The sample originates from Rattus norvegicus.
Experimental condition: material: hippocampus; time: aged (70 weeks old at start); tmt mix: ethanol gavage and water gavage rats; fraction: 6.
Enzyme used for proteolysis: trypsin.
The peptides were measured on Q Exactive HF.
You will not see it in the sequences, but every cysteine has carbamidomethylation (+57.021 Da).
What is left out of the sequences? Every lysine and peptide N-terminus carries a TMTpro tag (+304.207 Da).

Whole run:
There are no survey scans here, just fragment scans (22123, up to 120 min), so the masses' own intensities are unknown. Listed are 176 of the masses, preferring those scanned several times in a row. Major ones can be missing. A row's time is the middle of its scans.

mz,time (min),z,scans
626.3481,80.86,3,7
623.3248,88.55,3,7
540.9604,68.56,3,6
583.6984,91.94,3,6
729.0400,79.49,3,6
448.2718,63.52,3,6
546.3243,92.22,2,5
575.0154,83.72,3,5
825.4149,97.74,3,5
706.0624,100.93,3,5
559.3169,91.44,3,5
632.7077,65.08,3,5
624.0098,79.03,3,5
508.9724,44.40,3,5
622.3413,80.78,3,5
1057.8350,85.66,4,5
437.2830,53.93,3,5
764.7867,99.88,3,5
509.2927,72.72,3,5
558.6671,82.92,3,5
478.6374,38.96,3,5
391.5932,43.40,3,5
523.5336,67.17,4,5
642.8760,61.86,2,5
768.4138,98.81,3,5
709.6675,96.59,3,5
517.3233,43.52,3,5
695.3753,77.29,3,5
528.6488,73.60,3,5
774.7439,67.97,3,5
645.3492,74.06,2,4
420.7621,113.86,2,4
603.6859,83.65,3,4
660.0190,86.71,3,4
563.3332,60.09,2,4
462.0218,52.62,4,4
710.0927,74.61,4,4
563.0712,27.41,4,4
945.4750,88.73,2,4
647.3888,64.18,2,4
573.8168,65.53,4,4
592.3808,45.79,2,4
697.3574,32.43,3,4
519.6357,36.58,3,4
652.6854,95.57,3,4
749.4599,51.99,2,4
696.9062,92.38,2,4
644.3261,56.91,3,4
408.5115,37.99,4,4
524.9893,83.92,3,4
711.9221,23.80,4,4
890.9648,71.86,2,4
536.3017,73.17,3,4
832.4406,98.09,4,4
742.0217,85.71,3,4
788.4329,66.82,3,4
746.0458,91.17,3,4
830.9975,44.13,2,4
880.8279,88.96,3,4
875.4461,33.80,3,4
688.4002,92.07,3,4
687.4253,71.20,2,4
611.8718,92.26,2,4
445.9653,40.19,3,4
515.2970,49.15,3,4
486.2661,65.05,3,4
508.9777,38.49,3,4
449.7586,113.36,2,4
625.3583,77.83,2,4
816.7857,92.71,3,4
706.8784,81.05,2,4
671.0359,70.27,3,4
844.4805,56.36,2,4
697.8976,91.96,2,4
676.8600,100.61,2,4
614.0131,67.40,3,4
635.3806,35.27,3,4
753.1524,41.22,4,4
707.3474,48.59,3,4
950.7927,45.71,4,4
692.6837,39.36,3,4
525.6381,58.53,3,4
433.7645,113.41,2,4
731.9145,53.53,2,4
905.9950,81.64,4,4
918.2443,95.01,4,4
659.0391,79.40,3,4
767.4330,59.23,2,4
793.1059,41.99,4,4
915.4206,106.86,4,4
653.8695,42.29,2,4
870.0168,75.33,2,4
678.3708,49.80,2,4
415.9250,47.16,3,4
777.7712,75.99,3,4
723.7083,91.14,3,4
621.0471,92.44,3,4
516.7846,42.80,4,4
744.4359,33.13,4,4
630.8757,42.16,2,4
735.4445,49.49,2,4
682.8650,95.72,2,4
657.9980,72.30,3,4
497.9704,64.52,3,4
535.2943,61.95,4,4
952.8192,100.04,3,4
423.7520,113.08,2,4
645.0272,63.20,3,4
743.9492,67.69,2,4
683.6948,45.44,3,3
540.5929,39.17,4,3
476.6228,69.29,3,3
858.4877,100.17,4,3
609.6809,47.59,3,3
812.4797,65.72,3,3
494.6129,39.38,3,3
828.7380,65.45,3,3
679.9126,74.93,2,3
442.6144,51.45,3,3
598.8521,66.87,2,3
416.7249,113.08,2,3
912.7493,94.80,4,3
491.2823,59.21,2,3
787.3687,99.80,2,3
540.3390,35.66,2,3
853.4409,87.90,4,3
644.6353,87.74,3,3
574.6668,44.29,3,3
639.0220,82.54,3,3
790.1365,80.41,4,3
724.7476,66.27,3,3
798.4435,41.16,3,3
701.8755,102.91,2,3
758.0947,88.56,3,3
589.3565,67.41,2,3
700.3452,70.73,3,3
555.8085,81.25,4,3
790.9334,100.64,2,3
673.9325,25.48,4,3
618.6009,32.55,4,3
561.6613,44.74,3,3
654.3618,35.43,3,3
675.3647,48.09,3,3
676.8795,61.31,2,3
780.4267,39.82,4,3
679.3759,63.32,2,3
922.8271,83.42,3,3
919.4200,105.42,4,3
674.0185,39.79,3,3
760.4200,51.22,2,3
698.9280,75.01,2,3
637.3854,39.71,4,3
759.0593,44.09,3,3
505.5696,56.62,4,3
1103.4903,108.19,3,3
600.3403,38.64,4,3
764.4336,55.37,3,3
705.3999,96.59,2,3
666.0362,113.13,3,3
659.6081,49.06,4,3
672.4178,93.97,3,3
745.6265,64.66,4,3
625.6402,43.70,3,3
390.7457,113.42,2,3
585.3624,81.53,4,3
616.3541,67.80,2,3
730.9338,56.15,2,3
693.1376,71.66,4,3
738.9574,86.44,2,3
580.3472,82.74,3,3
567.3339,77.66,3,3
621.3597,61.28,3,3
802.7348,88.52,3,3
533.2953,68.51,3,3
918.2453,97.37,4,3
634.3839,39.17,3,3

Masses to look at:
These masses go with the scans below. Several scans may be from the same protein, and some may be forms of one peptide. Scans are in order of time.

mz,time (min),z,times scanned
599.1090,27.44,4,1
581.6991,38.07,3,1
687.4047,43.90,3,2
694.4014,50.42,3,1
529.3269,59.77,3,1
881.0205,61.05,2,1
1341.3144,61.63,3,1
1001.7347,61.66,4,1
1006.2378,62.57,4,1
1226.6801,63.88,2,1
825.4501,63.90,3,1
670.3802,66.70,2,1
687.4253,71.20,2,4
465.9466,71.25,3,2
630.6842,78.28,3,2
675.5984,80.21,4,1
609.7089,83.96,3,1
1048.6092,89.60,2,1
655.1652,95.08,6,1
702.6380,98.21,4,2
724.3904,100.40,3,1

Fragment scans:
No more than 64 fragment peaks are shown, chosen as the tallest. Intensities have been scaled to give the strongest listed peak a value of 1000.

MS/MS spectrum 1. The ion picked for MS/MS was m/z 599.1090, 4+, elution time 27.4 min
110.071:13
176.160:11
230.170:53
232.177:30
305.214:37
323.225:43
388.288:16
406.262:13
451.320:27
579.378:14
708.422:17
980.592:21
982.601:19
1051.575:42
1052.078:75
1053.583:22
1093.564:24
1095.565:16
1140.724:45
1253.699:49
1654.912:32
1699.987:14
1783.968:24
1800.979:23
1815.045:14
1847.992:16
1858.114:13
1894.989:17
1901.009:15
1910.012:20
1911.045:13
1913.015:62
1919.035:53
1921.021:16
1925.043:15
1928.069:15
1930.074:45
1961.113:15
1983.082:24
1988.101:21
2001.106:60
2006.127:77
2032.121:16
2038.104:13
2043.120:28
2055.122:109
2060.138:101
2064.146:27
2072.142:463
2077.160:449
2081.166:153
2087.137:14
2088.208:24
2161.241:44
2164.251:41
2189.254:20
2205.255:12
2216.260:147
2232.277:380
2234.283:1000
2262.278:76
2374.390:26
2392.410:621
Peak identities: 451.320: y1+; 579.378: y2+; 708.422: y3+; 1140.724: y4+; 406.262: b1+; 1253.699: b6+; 1815.045: b8+; 305.214: tag ion
Assignment: TENGKDKEQK (prob. 90%)
Protein: Thyroid hormone receptor-associated protein 3 (Thrap3, Q5M7V8)

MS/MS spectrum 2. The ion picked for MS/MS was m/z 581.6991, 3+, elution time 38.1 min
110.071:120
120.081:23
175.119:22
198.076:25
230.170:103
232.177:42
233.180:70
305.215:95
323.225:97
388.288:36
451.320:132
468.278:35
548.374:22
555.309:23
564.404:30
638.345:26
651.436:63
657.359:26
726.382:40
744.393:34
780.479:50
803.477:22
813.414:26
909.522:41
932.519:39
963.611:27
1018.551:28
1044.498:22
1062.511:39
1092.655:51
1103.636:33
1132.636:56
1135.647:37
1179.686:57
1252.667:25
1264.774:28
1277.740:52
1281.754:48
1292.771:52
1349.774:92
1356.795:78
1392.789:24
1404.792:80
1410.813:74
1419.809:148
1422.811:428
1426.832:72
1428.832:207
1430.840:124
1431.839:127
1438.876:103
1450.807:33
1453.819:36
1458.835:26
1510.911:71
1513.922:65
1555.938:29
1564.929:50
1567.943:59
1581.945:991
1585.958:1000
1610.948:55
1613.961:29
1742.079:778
Peak identities: 451.320: y1+; 564.404: y2+; 651.436: y3+; 780.479: y4+; 909.522: y5+; 963.611: b3+; 1092.655: b4+; 1179.686: b5+; 1292.771: b6+; 1264.774: a6+; 305.215: tag ion
Assignment: PKEESLK (prob. 85%)
Protein: Metabotropic glycine receptor (Gpr158, D4A6L0)

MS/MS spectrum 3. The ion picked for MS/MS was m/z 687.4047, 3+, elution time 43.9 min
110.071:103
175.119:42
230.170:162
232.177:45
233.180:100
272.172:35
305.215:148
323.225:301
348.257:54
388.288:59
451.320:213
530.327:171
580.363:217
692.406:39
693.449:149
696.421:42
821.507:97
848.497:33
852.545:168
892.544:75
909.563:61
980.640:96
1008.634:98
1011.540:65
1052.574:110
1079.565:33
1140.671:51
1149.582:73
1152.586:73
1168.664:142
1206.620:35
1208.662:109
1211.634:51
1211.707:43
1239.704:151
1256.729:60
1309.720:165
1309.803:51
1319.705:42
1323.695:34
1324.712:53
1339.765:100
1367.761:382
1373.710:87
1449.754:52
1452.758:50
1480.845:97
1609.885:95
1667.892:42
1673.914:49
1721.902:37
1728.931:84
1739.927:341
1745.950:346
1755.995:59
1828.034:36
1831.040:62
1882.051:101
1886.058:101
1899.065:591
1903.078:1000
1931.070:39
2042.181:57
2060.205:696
Peak identities: 451.320: y1+; 580.363: y2+; 693.449: y3+; 821.507: y4+; 892.544: y5+; 1052.574: y6+; 1208.662: y8+; 1323.695: y9+; 852.545: b2+; 909.563: b3+; 1008.634: b4+; 1168.664: b5+; 1239.704: b6+; 1367.761: b7+; 1480.845: b8+; 1609.885: b9+; 980.640: a4+; 1140.671: a5+; 1211.707: a6+; 1339.765: a7+; 2060.205: parent+; 305.215: tag ion
Assignment: KDGVCAQIEK (prob. 99%)
Protein: CaM kinase-like vesicle-associated protein (Camkv, Q63092)

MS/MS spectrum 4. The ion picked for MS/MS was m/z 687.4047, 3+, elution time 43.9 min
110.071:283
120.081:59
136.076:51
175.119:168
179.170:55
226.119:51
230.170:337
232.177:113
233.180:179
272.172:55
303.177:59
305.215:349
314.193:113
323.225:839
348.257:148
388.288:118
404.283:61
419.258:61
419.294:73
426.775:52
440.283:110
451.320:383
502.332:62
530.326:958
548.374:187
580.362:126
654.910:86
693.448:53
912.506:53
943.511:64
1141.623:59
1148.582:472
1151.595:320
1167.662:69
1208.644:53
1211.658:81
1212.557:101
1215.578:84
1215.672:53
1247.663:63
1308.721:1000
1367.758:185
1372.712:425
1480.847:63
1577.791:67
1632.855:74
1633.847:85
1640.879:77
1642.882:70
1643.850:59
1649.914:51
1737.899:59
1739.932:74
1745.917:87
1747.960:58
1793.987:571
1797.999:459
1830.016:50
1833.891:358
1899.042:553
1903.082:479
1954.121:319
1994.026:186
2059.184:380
Same precursor as scan 3 and at about the same time. Shared peaks include scan 3's b7+, b8+, y1+, y2+ and y3+.
Peak identities: 451.320: y1+; 580.362: y2+; 693.448: y3+; 426.775: b2++; 1367.758: b7+; 1480.847: b8+; 305.215: tag ion
Assignment: KDGVCAQIEK (prob. 50%)
Protein: CaM kinase-like vesicle-associated protein (Camkv, Q63092), if the peptide is right

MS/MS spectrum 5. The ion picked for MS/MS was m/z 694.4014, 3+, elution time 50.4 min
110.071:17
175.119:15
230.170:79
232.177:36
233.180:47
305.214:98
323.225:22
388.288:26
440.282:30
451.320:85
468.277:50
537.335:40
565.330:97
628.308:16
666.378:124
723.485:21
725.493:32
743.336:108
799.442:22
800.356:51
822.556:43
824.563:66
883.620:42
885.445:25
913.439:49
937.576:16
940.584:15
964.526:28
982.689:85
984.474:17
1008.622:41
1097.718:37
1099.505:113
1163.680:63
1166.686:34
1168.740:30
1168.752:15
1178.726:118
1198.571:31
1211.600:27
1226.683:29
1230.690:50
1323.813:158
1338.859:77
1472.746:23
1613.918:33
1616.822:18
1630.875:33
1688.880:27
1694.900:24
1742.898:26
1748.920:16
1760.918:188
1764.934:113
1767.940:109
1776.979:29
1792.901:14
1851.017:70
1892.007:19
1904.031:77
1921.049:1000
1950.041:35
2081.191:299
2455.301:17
Peak identities: 451.320: y1+; 883.620: y2+; 982.689: y3+; 1097.718: y4+; 1168.752: y5+; 1338.859: y7+; 1613.918: y9+; 468.277: b1+; 628.308: b2+; 743.336: b3+; 800.356: b4+; 913.439: b5+; 984.474: b6+; 1099.505: b7+; 1198.571: b8+; 1630.875: b9+; 440.282: a1+; 885.445: a5+; 2081.191: parent+; 305.214: tag ion
Assignment: YCDGIADVKK (prob. 99%)
Protein: Protein SGT1 homolog (Sugt1, B0BN85)

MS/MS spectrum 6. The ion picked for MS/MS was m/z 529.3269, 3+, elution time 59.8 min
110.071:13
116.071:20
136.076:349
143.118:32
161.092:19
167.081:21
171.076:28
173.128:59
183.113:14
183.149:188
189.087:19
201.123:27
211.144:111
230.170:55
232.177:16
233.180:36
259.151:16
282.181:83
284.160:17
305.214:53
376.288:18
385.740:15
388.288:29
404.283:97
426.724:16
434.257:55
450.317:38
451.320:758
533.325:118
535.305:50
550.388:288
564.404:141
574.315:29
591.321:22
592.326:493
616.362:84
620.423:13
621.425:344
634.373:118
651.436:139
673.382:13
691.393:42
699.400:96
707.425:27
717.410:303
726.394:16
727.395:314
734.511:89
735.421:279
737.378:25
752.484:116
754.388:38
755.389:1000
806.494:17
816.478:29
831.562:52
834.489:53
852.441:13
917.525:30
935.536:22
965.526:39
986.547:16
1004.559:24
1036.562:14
Peak identities: 451.320: y1+; 564.404: y2+; 651.436: y3+; 752.484: y4+; 404.283: b1+; 533.325: b2+; 634.373: b3+; 735.421: b4+; 834.489: b5+; 935.536: b6+; 616.362: b3-H2O+; 717.410: b4-H2O+; 816.478: b5-H2O+; 917.525: b6-H2O+; 1004.559: b7-H2O+; 376.288: a1+; 707.425: a4+; 806.494: a5+; 305.214: tag ion
Assignment: VETTVTSLK (prob. 99%)
Protein: TPD52 like 1 (Tpd52l1, A0A8I6G8U7)
Likely co-fragmented peptide: ETGYPLAVK, 3+, precursor 529.32. Ions: 535.305: b2+; 550.388: y2+; 592.326: b3+; 621.425: y3+; 734.511: y4+; 755.389: b4+; 831.562: y5+; 852.441: b5+; 965.526: b6+; 1036.562: b7+

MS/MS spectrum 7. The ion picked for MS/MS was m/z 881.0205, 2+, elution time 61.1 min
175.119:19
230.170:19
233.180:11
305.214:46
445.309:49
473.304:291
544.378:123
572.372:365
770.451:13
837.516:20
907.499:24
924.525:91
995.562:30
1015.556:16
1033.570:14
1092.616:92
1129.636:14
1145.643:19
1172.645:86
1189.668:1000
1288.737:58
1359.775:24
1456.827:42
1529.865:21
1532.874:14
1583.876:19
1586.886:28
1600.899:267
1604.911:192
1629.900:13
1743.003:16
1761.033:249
Peak identities: 175.119: y1+; 770.451: y7+; 924.525: y9+; 995.562: y10+; 1092.616: y11+; 1189.668: y12+; 1288.737: y13+; 1359.775: y14+; 473.304: b2+; 572.372: b3+; 837.516: b6+; 907.499: y9-NH3+; 1172.645: y12-NH3+; 445.309: a2+; 544.378: a3+; 1761.033: parent+; 305.214: tag ion
Assignment: PAVPPAPGPGQVTLR (prob. 99%)
Protein: Synaptic vesicle membrane protein VAT-1 homolog (Vat1, Q3MIE4)

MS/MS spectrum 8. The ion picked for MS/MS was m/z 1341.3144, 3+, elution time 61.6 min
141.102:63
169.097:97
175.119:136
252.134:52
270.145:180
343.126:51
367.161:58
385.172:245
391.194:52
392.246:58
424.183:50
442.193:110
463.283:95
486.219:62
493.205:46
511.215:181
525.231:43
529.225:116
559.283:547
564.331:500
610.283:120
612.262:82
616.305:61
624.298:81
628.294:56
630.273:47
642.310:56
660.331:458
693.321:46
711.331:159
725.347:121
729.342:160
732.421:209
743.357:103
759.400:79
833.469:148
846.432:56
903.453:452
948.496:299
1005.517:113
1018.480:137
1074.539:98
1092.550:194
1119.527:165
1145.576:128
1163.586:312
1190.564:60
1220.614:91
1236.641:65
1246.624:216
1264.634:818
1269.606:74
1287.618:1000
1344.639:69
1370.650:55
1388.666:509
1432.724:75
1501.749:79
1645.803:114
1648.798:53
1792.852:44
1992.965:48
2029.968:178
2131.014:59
Peak identities: 175.119: y1+; 391.194: y3+; 559.283: y5+; 660.331: y6+; 759.400: y7+; 846.432: y8+; 903.453: y9+; 1018.480: y10+; 1119.527: y11+; 1190.564: y12+; 1287.618: y13+; 1388.666: y14+; 1501.749: y15+; 1645.803: y17+; 2029.968: y21+; 2131.014: y22+; 392.246: b1+; 463.283: b2+; 564.331: b3+; 732.421: b5+; 833.469: b6+; 948.496: b7+; 1005.517: b8+; 1092.550: b9+; 1163.586: b10+; 1264.634: b11+; 1432.724: b13+; 1648.798: b15+; 1792.852: b17+; 1992.965: b19+; 1269.606: y13-H2O+; 1370.650: y14-H2O+; 1074.539: b9-H2O+; 1145.576: b10-H2O+; 1246.624: b11-H2O+; 1236.641: a11+; 141.102: int PA-CO; 169.097: int PA; 252.134: int ATP-H2O; 270.145: int ATP; 385.172: int PATD; 442.193: int PATDG; 529.225: int PATDGS
Assignment: SATPATDGSATPATDGSVTPATDGSITPATDGSVTPATDR (prob. 99%)
Protein: CaM kinase-like vesicle-associated protein (Camkv, Q63092)

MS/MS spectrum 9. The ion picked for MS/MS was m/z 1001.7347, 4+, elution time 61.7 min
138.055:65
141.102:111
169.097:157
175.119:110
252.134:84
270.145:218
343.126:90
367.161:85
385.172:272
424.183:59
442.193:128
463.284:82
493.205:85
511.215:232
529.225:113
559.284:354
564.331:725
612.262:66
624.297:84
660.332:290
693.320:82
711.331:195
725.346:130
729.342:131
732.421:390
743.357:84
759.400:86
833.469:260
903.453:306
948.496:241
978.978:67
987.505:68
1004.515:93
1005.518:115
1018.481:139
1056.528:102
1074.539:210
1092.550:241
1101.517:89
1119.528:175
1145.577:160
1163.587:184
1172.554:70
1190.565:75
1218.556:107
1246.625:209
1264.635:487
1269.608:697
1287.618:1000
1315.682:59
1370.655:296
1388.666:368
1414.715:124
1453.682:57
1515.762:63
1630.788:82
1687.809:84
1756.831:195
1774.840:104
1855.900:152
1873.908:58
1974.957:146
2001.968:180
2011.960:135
Peak identities: 175.119: y1+; 559.284: y5+; 660.332: y6+; 759.400: y7+; 903.453: y9+; 1018.481: y10+; 1119.528: y11+; 1190.565: y12+; 1287.618: y13+; 1388.666: y14+; 1370.655: y29++; 463.284: b2+; 564.331: b3+; 732.421: b5+; 833.469: b6+; 948.496: b7+; 1005.518: b8+; 1092.550: b9+; 1163.587: b10+; 1264.635: b11+; 1515.762: b14+; 1630.788: b15+; 1687.809: b16+; 1774.840: b17+; 1873.908: b18+; 1974.957: b19+; 1101.517: y11-H2O+; 1172.554: y12-H2O+; 1269.608: y13-H2O+; 2011.960: y21-H2O+; 987.505: b8-H2O+; 1074.539: b9-H2O+; 1145.577: b10-H2O+; 1246.625: b11-H2O+; 1414.715: b13-H2O+; 1756.831: b17-H2O+; 1855.900: b18-H2O+; 141.102: int PA-CO; 169.097: int PA; 252.134: int PAT[Dehydrated]; 270.145: int ATP; 343.126: int T[Dehydrated]DGS; 367.161: int PAT[Dehydrated]D; 385.172: int PATD; 424.183: int PAT[Dehydrated]DG; 442.193: int PATDG; 511.215: int PAT[Dehydrated]DGS; 529.225: int PATDGS
Assignment: SATPATDGSATPAT[Dehydrated]DGSVTPATDGSITPATDGSVTPATDR (prob. 45%); or SATPATDGSATPATD[Dehydrated]GSVTPATDGSITPATDGSVTPATDR (prob. 15%); or SATPATDGSAT[Dehydrated]PATDGSVTPATDGSITPATDGSVTPATDR (prob. 10%)
Protein: CaM kinase-like vesicle-associated protein (Camkv, Q63092), if the peptide is right

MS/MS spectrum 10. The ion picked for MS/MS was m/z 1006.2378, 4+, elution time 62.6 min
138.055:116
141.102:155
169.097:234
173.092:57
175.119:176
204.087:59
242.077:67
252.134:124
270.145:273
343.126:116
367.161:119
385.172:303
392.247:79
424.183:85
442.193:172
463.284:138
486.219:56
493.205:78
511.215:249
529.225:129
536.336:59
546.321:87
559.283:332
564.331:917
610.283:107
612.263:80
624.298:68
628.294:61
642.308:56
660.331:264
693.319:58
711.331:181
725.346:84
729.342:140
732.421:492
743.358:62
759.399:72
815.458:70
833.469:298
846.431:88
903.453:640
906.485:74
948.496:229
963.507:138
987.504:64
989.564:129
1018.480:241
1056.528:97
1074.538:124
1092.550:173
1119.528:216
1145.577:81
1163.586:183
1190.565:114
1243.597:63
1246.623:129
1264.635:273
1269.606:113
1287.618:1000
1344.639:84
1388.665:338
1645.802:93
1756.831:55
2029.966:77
Same neutral mass as scan 8, in a different charge state. The peaks in common include that scan's y9+, y10+, y11+, y12+, y13+, y14+, y17+ and y21+.
Peak identities: 175.119: y1+; 559.283: y5+; 660.331: y6+; 759.399: y7+; 846.431: y8+; 903.453: y9+; 1018.480: y10+; 1119.528: y11+; 1190.565: y12+; 1287.618: y13+; 1388.665: y14+; 1645.802: y17+; 2029.966: y21+; 392.247: b1+; 463.284: b2+; 564.331: b3+; 732.421: b5+; 833.469: b6+; 948.496: b7+; 1092.550: b9+; 1163.586: b10+; 1264.635: b11+; 1269.606: y13-H2O+; 546.321: b3-H2O+; 815.458: b6-H2O+; 987.504: b8-H2O+; 1074.538: b9-H2O+; 1145.577: b10-H2O+; 1246.623: b11-H2O+; 536.336: a3+; 141.102: int PA-CO; 169.097: int PA; 173.092: int AT; 252.134: int ATP-H2O; 270.145: int ATP; 385.172: int PATD; 442.193: int PATDG; 529.225: int PATDGS
Assignment: SATPATDGSATPATDGSVTPATDGSITPATDGSVTPATDR (prob. 99%)
Protein: CaM kinase-like vesicle-associated protein (Camkv, Q63092)

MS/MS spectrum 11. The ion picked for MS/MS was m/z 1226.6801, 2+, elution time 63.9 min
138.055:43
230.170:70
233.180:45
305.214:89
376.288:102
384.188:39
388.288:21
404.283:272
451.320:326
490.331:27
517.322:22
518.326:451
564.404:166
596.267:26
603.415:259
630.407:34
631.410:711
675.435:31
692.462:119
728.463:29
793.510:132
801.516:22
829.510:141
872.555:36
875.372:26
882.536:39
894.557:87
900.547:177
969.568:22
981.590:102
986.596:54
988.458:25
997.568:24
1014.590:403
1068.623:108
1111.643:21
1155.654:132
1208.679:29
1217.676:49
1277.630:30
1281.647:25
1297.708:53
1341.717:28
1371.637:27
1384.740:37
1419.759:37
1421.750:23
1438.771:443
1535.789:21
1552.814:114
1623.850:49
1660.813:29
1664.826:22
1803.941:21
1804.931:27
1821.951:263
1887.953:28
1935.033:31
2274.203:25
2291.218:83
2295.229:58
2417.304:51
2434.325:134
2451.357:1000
Peak identities: 451.320: y1+; 564.404: y2+; 692.462: y3+; 793.510: y4+; 894.557: y5+; 981.590: y6+; 1068.623: y7+; 1155.654: y8+; 1341.717: y10+; 1438.771: y11+; 1552.814: y12+; 1623.850: y13+; 1821.951: y15+; 1935.033: y16+; 404.283: b1+; 518.326: b2+; 631.410: b3+; 728.463: b4+; 829.510: b5+; 900.547: b6+; 1014.590: b7+; 1111.643: b8+; 1297.708: b10+; 1384.740: b11+; 675.435: y3-NH3+; 1421.750: y11-NH3+; 1535.789: y12-NH3+; 1803.941: y15-H2O+; 1804.931: y15-NH3+; 882.536: b6-H2O+; 997.568: b7-NH3+; 376.288: a1+; 490.331: a2+; 603.415: a3+; 801.516: a5+; 872.555: a6+; 986.596: a7+; 1217.676: parent-H2O++; 384.188: int PTAN; 596.267: int PTANPD; 305.214: tag ion
Assignment: VNLPTANPDASSSTTQIK (prob. 99%)
Protein: Metabotropic glycine receptor (Gpr158, D4A6L0)

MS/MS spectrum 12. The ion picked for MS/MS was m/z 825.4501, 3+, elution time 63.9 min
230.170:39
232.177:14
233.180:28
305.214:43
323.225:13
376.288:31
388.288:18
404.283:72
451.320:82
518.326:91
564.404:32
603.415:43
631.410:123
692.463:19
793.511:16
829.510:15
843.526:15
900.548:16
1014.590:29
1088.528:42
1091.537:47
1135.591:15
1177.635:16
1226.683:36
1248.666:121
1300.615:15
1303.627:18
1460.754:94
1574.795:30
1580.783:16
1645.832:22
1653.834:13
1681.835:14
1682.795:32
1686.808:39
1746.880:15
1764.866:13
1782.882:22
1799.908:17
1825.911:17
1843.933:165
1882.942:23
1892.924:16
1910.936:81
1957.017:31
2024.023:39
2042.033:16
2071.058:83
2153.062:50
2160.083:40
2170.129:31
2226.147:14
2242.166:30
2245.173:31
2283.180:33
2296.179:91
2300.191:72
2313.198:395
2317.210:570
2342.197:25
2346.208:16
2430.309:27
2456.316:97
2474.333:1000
Peak identities: none
Assignment: none found

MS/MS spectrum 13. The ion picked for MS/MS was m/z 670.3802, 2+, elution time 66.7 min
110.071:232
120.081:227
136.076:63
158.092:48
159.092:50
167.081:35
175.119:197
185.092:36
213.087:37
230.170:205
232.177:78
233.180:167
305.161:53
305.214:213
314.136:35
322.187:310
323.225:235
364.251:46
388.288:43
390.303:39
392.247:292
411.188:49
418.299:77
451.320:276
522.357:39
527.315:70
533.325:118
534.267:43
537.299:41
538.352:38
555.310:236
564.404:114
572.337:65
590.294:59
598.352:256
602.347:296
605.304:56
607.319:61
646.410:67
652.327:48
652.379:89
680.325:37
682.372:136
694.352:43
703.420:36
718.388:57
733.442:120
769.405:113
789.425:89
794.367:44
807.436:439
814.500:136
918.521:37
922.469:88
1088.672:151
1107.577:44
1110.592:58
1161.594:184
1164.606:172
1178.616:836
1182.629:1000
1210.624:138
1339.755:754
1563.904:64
Peak identities: 175.119: y1+; 322.187: y2+; 607.319: y5+; 694.352: y6+; 807.436: y7+; 922.469: y8+; 418.299: b1+; 533.325: b2+; 646.410: b3+; 733.442: b4+; 158.092: y1-NH3+; 305.161: y2-NH3+; 590.294: y5-NH3+; 789.425: y7-H2O+; 390.303: a1+; 1339.755: parent+; 120.081: immonium F; 305.214: tag ion
Assignment: IDISPSTFR (prob. 99%)
Protein: Thyroid hormone receptor-associated protein 3 (Thrap3, Q5M7V8)

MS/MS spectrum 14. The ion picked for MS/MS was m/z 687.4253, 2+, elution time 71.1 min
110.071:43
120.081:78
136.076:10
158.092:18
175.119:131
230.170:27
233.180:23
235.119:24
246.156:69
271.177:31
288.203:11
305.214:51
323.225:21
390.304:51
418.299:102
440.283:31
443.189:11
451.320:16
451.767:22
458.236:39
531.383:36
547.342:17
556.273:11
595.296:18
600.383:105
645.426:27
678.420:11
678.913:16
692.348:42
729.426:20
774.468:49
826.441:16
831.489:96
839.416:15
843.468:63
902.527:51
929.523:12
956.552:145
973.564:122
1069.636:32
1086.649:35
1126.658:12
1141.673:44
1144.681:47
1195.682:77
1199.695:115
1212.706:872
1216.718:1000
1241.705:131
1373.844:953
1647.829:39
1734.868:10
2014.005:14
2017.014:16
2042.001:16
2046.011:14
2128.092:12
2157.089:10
Peak identities: 175.119: y1+; 288.203: y2+; 600.383: y6+; 729.426: y7+; 843.468: y8+; 956.552: y9+; 418.299: b1+; 531.383: b2+; 645.426: b3+; 774.468: b4+; 831.489: b5+; 902.527: b6+; 973.564: b7+; 1086.649: b8+; 158.092: y1-NH3+; 271.177: y2-NH3+; 826.441: y8-NH3+; 390.304: a1+; 678.420: parent-H2O++; 678.913: parent-NH3++; 1373.844: parent+; 305.214: tag ion
Assignment: IINEGAAILR (prob. 99%)
Protein: Serine/threonine-protein phosphatase 2B catalytic subunit beta isoform (Ppp3cb, P20651)

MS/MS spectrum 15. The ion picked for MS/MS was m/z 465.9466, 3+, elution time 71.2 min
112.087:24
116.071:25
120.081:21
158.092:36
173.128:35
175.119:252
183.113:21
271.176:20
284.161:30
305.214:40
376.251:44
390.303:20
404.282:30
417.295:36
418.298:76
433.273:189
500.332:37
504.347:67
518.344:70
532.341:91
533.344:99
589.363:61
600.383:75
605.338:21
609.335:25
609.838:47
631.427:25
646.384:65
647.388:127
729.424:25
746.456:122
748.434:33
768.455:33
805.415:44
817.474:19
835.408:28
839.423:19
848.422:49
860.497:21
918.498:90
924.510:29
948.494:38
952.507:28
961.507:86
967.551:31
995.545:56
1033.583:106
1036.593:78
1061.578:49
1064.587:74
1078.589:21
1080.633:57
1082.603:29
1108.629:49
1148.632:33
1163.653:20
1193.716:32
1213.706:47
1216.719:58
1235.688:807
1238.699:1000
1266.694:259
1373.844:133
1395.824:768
Peak identities: 175.119: y1+; 600.383: y6+; 418.298: b1+; 924.510: b6+; 995.545: b7+; 1108.629: b8+; 158.092: y1-NH3+; 271.176: y2-NH3+; 848.422: y8-NH3+; 961.507: y9-NH3+; 390.303: a1+; 967.551: a7+; 1080.633: a8+; 1395.824: parent+; 112.087: immonium R-NH3; 305.214: tag ion
Assignment: IINEGAAILR and a sodium ion in place of a proton (+21.982 Da), position not fixed by the fragments (prob. 40%)
Protein: Serine/threonine-protein phosphatase 2B catalytic subunit beta isoform (Ppp3cb, P20651), if the peptide is right

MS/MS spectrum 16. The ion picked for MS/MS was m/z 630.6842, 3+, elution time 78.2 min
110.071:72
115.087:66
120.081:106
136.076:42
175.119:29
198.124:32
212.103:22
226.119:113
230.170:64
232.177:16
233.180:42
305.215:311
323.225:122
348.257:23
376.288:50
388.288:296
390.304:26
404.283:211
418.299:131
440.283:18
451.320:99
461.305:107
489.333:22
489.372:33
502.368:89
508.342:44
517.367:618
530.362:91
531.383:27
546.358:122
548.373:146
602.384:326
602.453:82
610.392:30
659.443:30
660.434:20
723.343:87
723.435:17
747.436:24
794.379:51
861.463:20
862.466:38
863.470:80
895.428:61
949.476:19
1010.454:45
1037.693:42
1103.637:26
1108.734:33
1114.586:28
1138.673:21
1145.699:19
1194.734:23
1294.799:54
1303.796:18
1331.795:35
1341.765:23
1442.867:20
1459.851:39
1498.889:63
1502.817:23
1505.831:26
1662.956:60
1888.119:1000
Peak identities: 451.320: y1+; 418.299: b1+; 531.383: b2+; 660.434: b3+; 390.304: a1+; 120.081: immonium F; 305.215: tag ion
Assignment: IIEM[Oxidation]MPEFQK (prob. 50%); or IIEMM[Oxidation]PEFQK (prob. 40%)
Protein: 5'-nucleotidase (Nt5c3a, A6K120)

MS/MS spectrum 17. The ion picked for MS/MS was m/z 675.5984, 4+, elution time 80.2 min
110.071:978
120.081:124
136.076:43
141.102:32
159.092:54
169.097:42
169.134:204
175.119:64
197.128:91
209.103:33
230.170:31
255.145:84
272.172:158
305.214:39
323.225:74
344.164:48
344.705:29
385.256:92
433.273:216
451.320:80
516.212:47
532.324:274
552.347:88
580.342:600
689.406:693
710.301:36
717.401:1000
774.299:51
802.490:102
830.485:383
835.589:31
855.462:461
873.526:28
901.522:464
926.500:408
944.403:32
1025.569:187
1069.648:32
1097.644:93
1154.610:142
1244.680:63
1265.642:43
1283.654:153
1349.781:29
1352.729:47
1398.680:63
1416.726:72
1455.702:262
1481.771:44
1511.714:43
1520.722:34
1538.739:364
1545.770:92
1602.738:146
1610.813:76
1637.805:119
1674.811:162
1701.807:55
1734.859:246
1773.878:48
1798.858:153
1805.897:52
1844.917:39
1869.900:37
Peak identities: 175.119: y1+; 272.172: y2+; 385.256: y3+; 532.324: y4+; 855.462: y6+; 926.500: y7+; 1025.569: y8+; 1154.610: y9+; 1283.654: y10+; 1398.680: y11+; 1455.702: y12+; 1602.738: y13+; 1701.807: y14+; 1798.858: y15+; 1869.900: y16+; 433.273: b1+; 580.342: b2+; 717.401: b3+; 830.485: b4+; 901.522: b5+; 1097.644: b7+; 1244.680: b8+; 1416.726: b10+; 1545.770: b11+; 1674.811: b12+; 1773.878: b13+; 1844.917: b14+; 255.145: y2-NH3+; 1265.642: y10-H2O+; 1538.739: y13-CH4SO+; 1637.805: y14-CH4SO+; 1734.859: y15-CH4SO+; 1805.897: y16-CH4SO+; 1352.729: b10-CH4SO+; 1481.771: b11-CH4SO+; 1610.813: b12-CH4SO+; 552.347: a2+; 689.406: a3+; 802.490: a4+; 873.526: a5+; 1069.648: a7+; 141.102: int AP-CO; 169.097: int AP; 169.134: int PV-CO; 197.128: int PV; 209.103: int AH; 344.164: int PVM[Oxidation]; 516.212: int PVM[Oxidation]GD; 110.071: immonium H; 120.081: immonium F; 159.092: immonium W; 305.214: tag ion
Assignment: QFHLAPVM[Oxidation]GDEEVAHWFLPR (prob. 99%)
Protein: Glycylpeptide N-tetradecanoyltransferase (Nmt2, A0A8I5ZLL5)

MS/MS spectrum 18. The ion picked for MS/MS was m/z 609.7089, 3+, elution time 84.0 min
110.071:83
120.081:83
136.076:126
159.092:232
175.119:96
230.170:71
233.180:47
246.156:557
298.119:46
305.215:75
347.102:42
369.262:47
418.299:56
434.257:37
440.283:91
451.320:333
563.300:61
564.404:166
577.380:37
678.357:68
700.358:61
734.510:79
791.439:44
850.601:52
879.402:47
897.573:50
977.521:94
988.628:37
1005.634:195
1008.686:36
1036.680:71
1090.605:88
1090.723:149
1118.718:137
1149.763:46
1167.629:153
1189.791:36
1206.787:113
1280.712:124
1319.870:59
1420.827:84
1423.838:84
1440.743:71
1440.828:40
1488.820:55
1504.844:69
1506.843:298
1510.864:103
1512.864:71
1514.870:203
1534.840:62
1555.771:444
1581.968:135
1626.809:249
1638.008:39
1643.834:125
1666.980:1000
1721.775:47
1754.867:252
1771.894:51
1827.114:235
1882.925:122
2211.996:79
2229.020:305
Peak identities: 175.119: y1+; 246.156: y2+; 678.357: y6+; 791.439: y7+; 977.521: y8+; 1090.605: y9+; 369.262: b1++; 850.601: b2+; 1036.680: b3+; 1149.763: b4+; 1206.787: b5+; 1319.870: b6+; 1581.968: b8+; 1008.686: a3+; 1827.114: parent+; 120.081: immonium F; 159.092: immonium W; 305.215: tag ion
Assignment: KIWLGLFDAR (prob. 99%)
Protein: ArfGAP with FG repeats 2 (Agfg2, A0A8I5ZV55)

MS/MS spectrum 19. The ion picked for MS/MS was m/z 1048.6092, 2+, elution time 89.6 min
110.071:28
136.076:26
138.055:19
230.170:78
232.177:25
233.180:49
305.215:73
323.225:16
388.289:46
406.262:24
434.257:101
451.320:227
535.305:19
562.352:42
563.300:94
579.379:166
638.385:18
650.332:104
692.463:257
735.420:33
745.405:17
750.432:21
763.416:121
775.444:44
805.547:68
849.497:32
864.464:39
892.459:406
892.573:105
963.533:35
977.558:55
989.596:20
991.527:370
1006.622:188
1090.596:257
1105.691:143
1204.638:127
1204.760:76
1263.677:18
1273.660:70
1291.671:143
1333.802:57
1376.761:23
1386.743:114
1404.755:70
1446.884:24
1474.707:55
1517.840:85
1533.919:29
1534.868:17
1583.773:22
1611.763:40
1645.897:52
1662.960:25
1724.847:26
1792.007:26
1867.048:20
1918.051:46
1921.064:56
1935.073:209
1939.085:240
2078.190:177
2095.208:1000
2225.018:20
Peak identities: 451.320: y1+; 579.379: y2+; 692.463: y3+; 805.547: y4+; 892.573: y5+; 1006.622: y6+; 1105.691: y7+; 1204.760: y8+; 1333.802: y9+; 1446.884: y10+; 1533.919: y11+; 1662.960: y12+; 434.257: b1+; 563.300: b2+; 650.332: b3+; 763.416: b4+; 892.459: b5+; 991.527: b6+; 1090.596: b7+; 1204.638: b8+; 1291.671: b9+; 1404.755: b10+; 1517.840: b11+; 1645.897: b12+; 562.352: y2-NH3+; 989.596: y6-NH3+; 745.405: b4-H2O+; 1273.660: b9-H2O+; 1386.743: b10-H2O+; 406.262: a1+; 535.305: a2+; 735.420: a4+; 864.464: a5+; 963.533: a6+; 1263.677: a9+; 1376.761: a10+; 305.215: tag ion
Assignment: EESLEVVNSILQK (prob. 99%)
Protein: 5'-nucleotidase (Nt5c3a, A6K120)

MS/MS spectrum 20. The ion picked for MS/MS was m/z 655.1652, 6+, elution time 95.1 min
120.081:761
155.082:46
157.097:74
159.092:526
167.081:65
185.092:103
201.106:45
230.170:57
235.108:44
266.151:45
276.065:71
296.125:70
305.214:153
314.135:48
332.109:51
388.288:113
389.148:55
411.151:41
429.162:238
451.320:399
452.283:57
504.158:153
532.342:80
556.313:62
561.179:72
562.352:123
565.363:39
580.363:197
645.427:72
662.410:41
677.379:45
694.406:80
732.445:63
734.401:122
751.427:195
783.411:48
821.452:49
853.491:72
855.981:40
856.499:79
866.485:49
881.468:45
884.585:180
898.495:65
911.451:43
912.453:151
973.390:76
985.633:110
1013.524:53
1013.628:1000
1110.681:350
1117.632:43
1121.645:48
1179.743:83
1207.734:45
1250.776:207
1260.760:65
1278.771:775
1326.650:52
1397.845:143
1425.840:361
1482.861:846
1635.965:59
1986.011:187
Peak identities: 451.320: y1+; 580.363: y2+; 694.406: y3+; 751.427: y4+; 898.495: y5+; 1013.524: y6+; 1326.650: y9+; 452.283: b1+; 884.585: b2+; 1013.628: b3+; 1110.681: b4+; 1207.734: b5+; 1278.771: b6+; 1425.840: b7+; 1482.861: b8+; 855.981: b10++; 1986.011: b12+; 562.352: y2-H2O+; 677.379: y3-NH3+; 734.401: y4-NH3+; 881.468: y5-NH3+; 1260.760: b6-H2O+; 985.633: a3+; 1179.743: a5+; 1250.776: a6+; 1397.845: a7+; 155.082: int GP; 157.097: int PS-CO; 167.081: int PS-H2O; 185.092: int PS; 266.151: int PPA; 276.065: int CD; 296.125: int PSE-H2O; 314.135: int PSE; 332.109: int SED; 389.148: int CDL; 429.162: int DPSE; 504.158: int PMCD; 120.081: immonium F; 159.092: immonium W; 305.214: tag ion
Assignment: FKEPPAFGPMCDLLWSDPSEDFGNEK (prob. 99%)
Protein: Serine/threonine-protein phosphatase 2B catalytic subunit beta isoform (Ppp3cb, P20651)

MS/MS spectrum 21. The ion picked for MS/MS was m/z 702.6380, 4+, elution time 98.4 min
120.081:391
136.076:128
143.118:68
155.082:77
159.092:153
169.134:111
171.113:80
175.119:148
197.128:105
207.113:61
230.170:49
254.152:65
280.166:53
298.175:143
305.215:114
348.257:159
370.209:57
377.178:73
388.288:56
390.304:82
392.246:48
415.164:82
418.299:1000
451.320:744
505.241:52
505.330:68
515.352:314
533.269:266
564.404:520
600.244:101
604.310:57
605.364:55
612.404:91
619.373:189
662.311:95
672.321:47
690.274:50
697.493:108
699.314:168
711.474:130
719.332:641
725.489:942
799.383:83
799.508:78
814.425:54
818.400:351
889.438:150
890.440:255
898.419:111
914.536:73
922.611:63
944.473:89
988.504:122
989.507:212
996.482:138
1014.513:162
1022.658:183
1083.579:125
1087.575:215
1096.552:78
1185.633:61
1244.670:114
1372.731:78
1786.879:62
Peak identities: 175.119: y1+; 377.178: y3+; 533.269: y5+; 662.311: y6+; 719.332: y7+; 818.400: y8+; 889.438: y9+; 988.504: y10+; 1087.575: y11+; 418.299: b1+; 515.352: b2+; 612.404: b3+; 725.489: b4+; 1022.658: b7+; 390.304: a1+; 697.493: a4+; 143.118: int VA-CO; 155.082: int PG; 169.134: int PV-CO; 171.113: int VA; 197.128: int PV; 280.166: int PVT-H2O; 298.175: int PVT; 415.164: int PGME; 605.364: int PPLPVT; 305.215: tag ion
Assignment: LPPLPVTPGMEGAGVVVAVGEGVSDR (prob. 99%)
Protein: Synaptic vesicle membrane protein VAT-1 homolog (Vat1, Q3MIE4)

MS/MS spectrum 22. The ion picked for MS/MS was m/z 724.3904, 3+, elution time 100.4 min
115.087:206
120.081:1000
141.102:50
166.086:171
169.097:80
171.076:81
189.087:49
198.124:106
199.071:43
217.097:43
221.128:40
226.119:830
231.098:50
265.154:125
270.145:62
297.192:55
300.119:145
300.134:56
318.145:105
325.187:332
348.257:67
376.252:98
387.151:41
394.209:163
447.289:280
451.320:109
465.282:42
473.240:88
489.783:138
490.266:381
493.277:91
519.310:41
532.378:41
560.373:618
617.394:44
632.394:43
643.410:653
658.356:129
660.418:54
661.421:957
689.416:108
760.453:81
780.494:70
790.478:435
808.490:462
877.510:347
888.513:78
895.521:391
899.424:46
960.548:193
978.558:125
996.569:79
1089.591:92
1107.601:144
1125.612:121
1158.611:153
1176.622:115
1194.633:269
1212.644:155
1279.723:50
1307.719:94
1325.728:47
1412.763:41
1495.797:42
Peak identities: 166.086: y1+; 265.154: y2+; 490.266: y4+; 658.356: y6+; 376.252: b1+; 447.289: b2+; 560.373: b3+; 661.421: b4+; 808.490: b5+; 895.521: b6+; 996.569: b7+; 1125.612: b8+; 1212.644: b9+; 1325.728: b10+; 1412.763: b11+; 473.240: y4-NH3+; 643.410: b4-H2O+; 790.478: b5-H2O+; 877.510: b6-H2O+; 978.558: b7-H2O+; 1107.601: b8-H2O+; 1194.633: b9-H2O+; 1307.719: b10-H2O+; 1495.797: b12-H2O+; 348.257: a1+; 532.378: a3+; 780.494: a5+; 141.102: int PA-CO; 169.097: int PA; 171.076: int ST-H2O; 189.087: int ST; 198.124: int PQ-CO; 226.119: int PQ; 231.098: int TE; 270.145: int TPA; 325.187: int PQV; 394.209: int PAPQ; 493.277: int PAPQV; 120.081: immonium F
Assignment: AAITFSTESLSTPAPQVF (prob. 99%)
Protein: Metabotropic glycine receptor (Gpr158, D4A6L0)

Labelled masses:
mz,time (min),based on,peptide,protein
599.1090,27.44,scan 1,TENGKDKEQK,Thrap3
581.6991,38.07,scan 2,PKEESLK,Gpr158
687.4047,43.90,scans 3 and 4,KDGVCAQIEK,Camkv
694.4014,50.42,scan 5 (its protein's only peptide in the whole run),YCDGIADVKK,Sugt1 (rests on one peptide)
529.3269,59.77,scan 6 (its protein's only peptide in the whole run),VETTVTSLK,Tpd52l1 (rests on one peptide)
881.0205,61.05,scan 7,PAVPPAPGPGQVTLR,Vat1
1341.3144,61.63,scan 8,SATPATDGSATPATDGSVTPATDGSITPATDGSVTPATDR,Camkv
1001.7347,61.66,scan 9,SATPATDGSATPAT[Dehydrated]DGSVTPATDGSITPATDGSVTPATDR (only a guess),"Camkv, if the peptide is right"
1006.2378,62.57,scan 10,SATPATDGSATPATDGSVTPATDGSITPATDGSVTPATDR,Camkv
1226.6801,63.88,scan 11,VNLPTANPDASSSTTQIK,Gpr158
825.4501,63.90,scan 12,unknown,-
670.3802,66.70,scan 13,IDISPSTFR,Thrap3
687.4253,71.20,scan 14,IINEGAAILR,Ppp3cb
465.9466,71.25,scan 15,"IINEGAAILR, carrying a sodium ion in place of a proton (+21.982 Da) at an undetermined site (only a guess)","Ppp3cb, if the peptide is right"
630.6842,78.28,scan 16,IIEM[Oxidation]MPEFQK (site uncertain),Nt5c3a
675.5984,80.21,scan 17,QFHLAPVM[Oxidation]GDEEVAHWFLPR,Nmt2
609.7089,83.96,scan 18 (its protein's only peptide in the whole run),KIWLGLFDAR,Agfg2 (rests on one peptide)
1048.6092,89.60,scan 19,EESLEVVNSILQK,Nt5c3a
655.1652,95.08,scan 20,FKEPPAFGPMCDLLWSDPSEDFGNEK,Ppp3cb
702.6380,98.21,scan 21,LPPLPVTPGMEGAGVVVAVGEGVSDR,Vat1
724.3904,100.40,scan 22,AAITFSTESLSTPAPQVF,Gpr158

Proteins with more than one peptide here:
- Scans 1 and 13: 2 peptides of Thyroid hormone receptor-associated protein 3 (Thrap3, Q5M7V8). These scans cover residues 354-363 and 676-684 of its 951 residues.
- Scans 2, 11 and 22: 3 peptides of Metabotropic glycine receptor (Gpr158, D4A6L0). These scans cover residues 174-191, 802-808 and 977-994 of its 1202 residues.
- Scans 3, 8 and 10: 2 peptides of CaM kinase-like vesicle-associated protein (Camkv, Q63092). These scans cover residues 297-306 and 388-427 of its 504 residues. Scans 4 and 9 may belong here too.
- Scans 7 and 21: 2 peptides of Synaptic vesicle membrane protein VAT-1 homolog (Vat1, Q3MIE4). These scans cover residues 79-93 and 114-139 of its 404 residues.
- Scans 14 and 20: 2 peptides of Serine/threonine-protein phosphatase 2B catalytic subunit beta isoform (Ppp3cb, P20651). These scans cover residues 73-82 and 227-252 of its 525 residues. Scan 15 may belong here too.
- Scans 16 and 19: 2 peptides of 5'-nucleotidase (Nt5c3a, A6K120). These scans cover residues 43-52 and 317-329 of its 331 residues.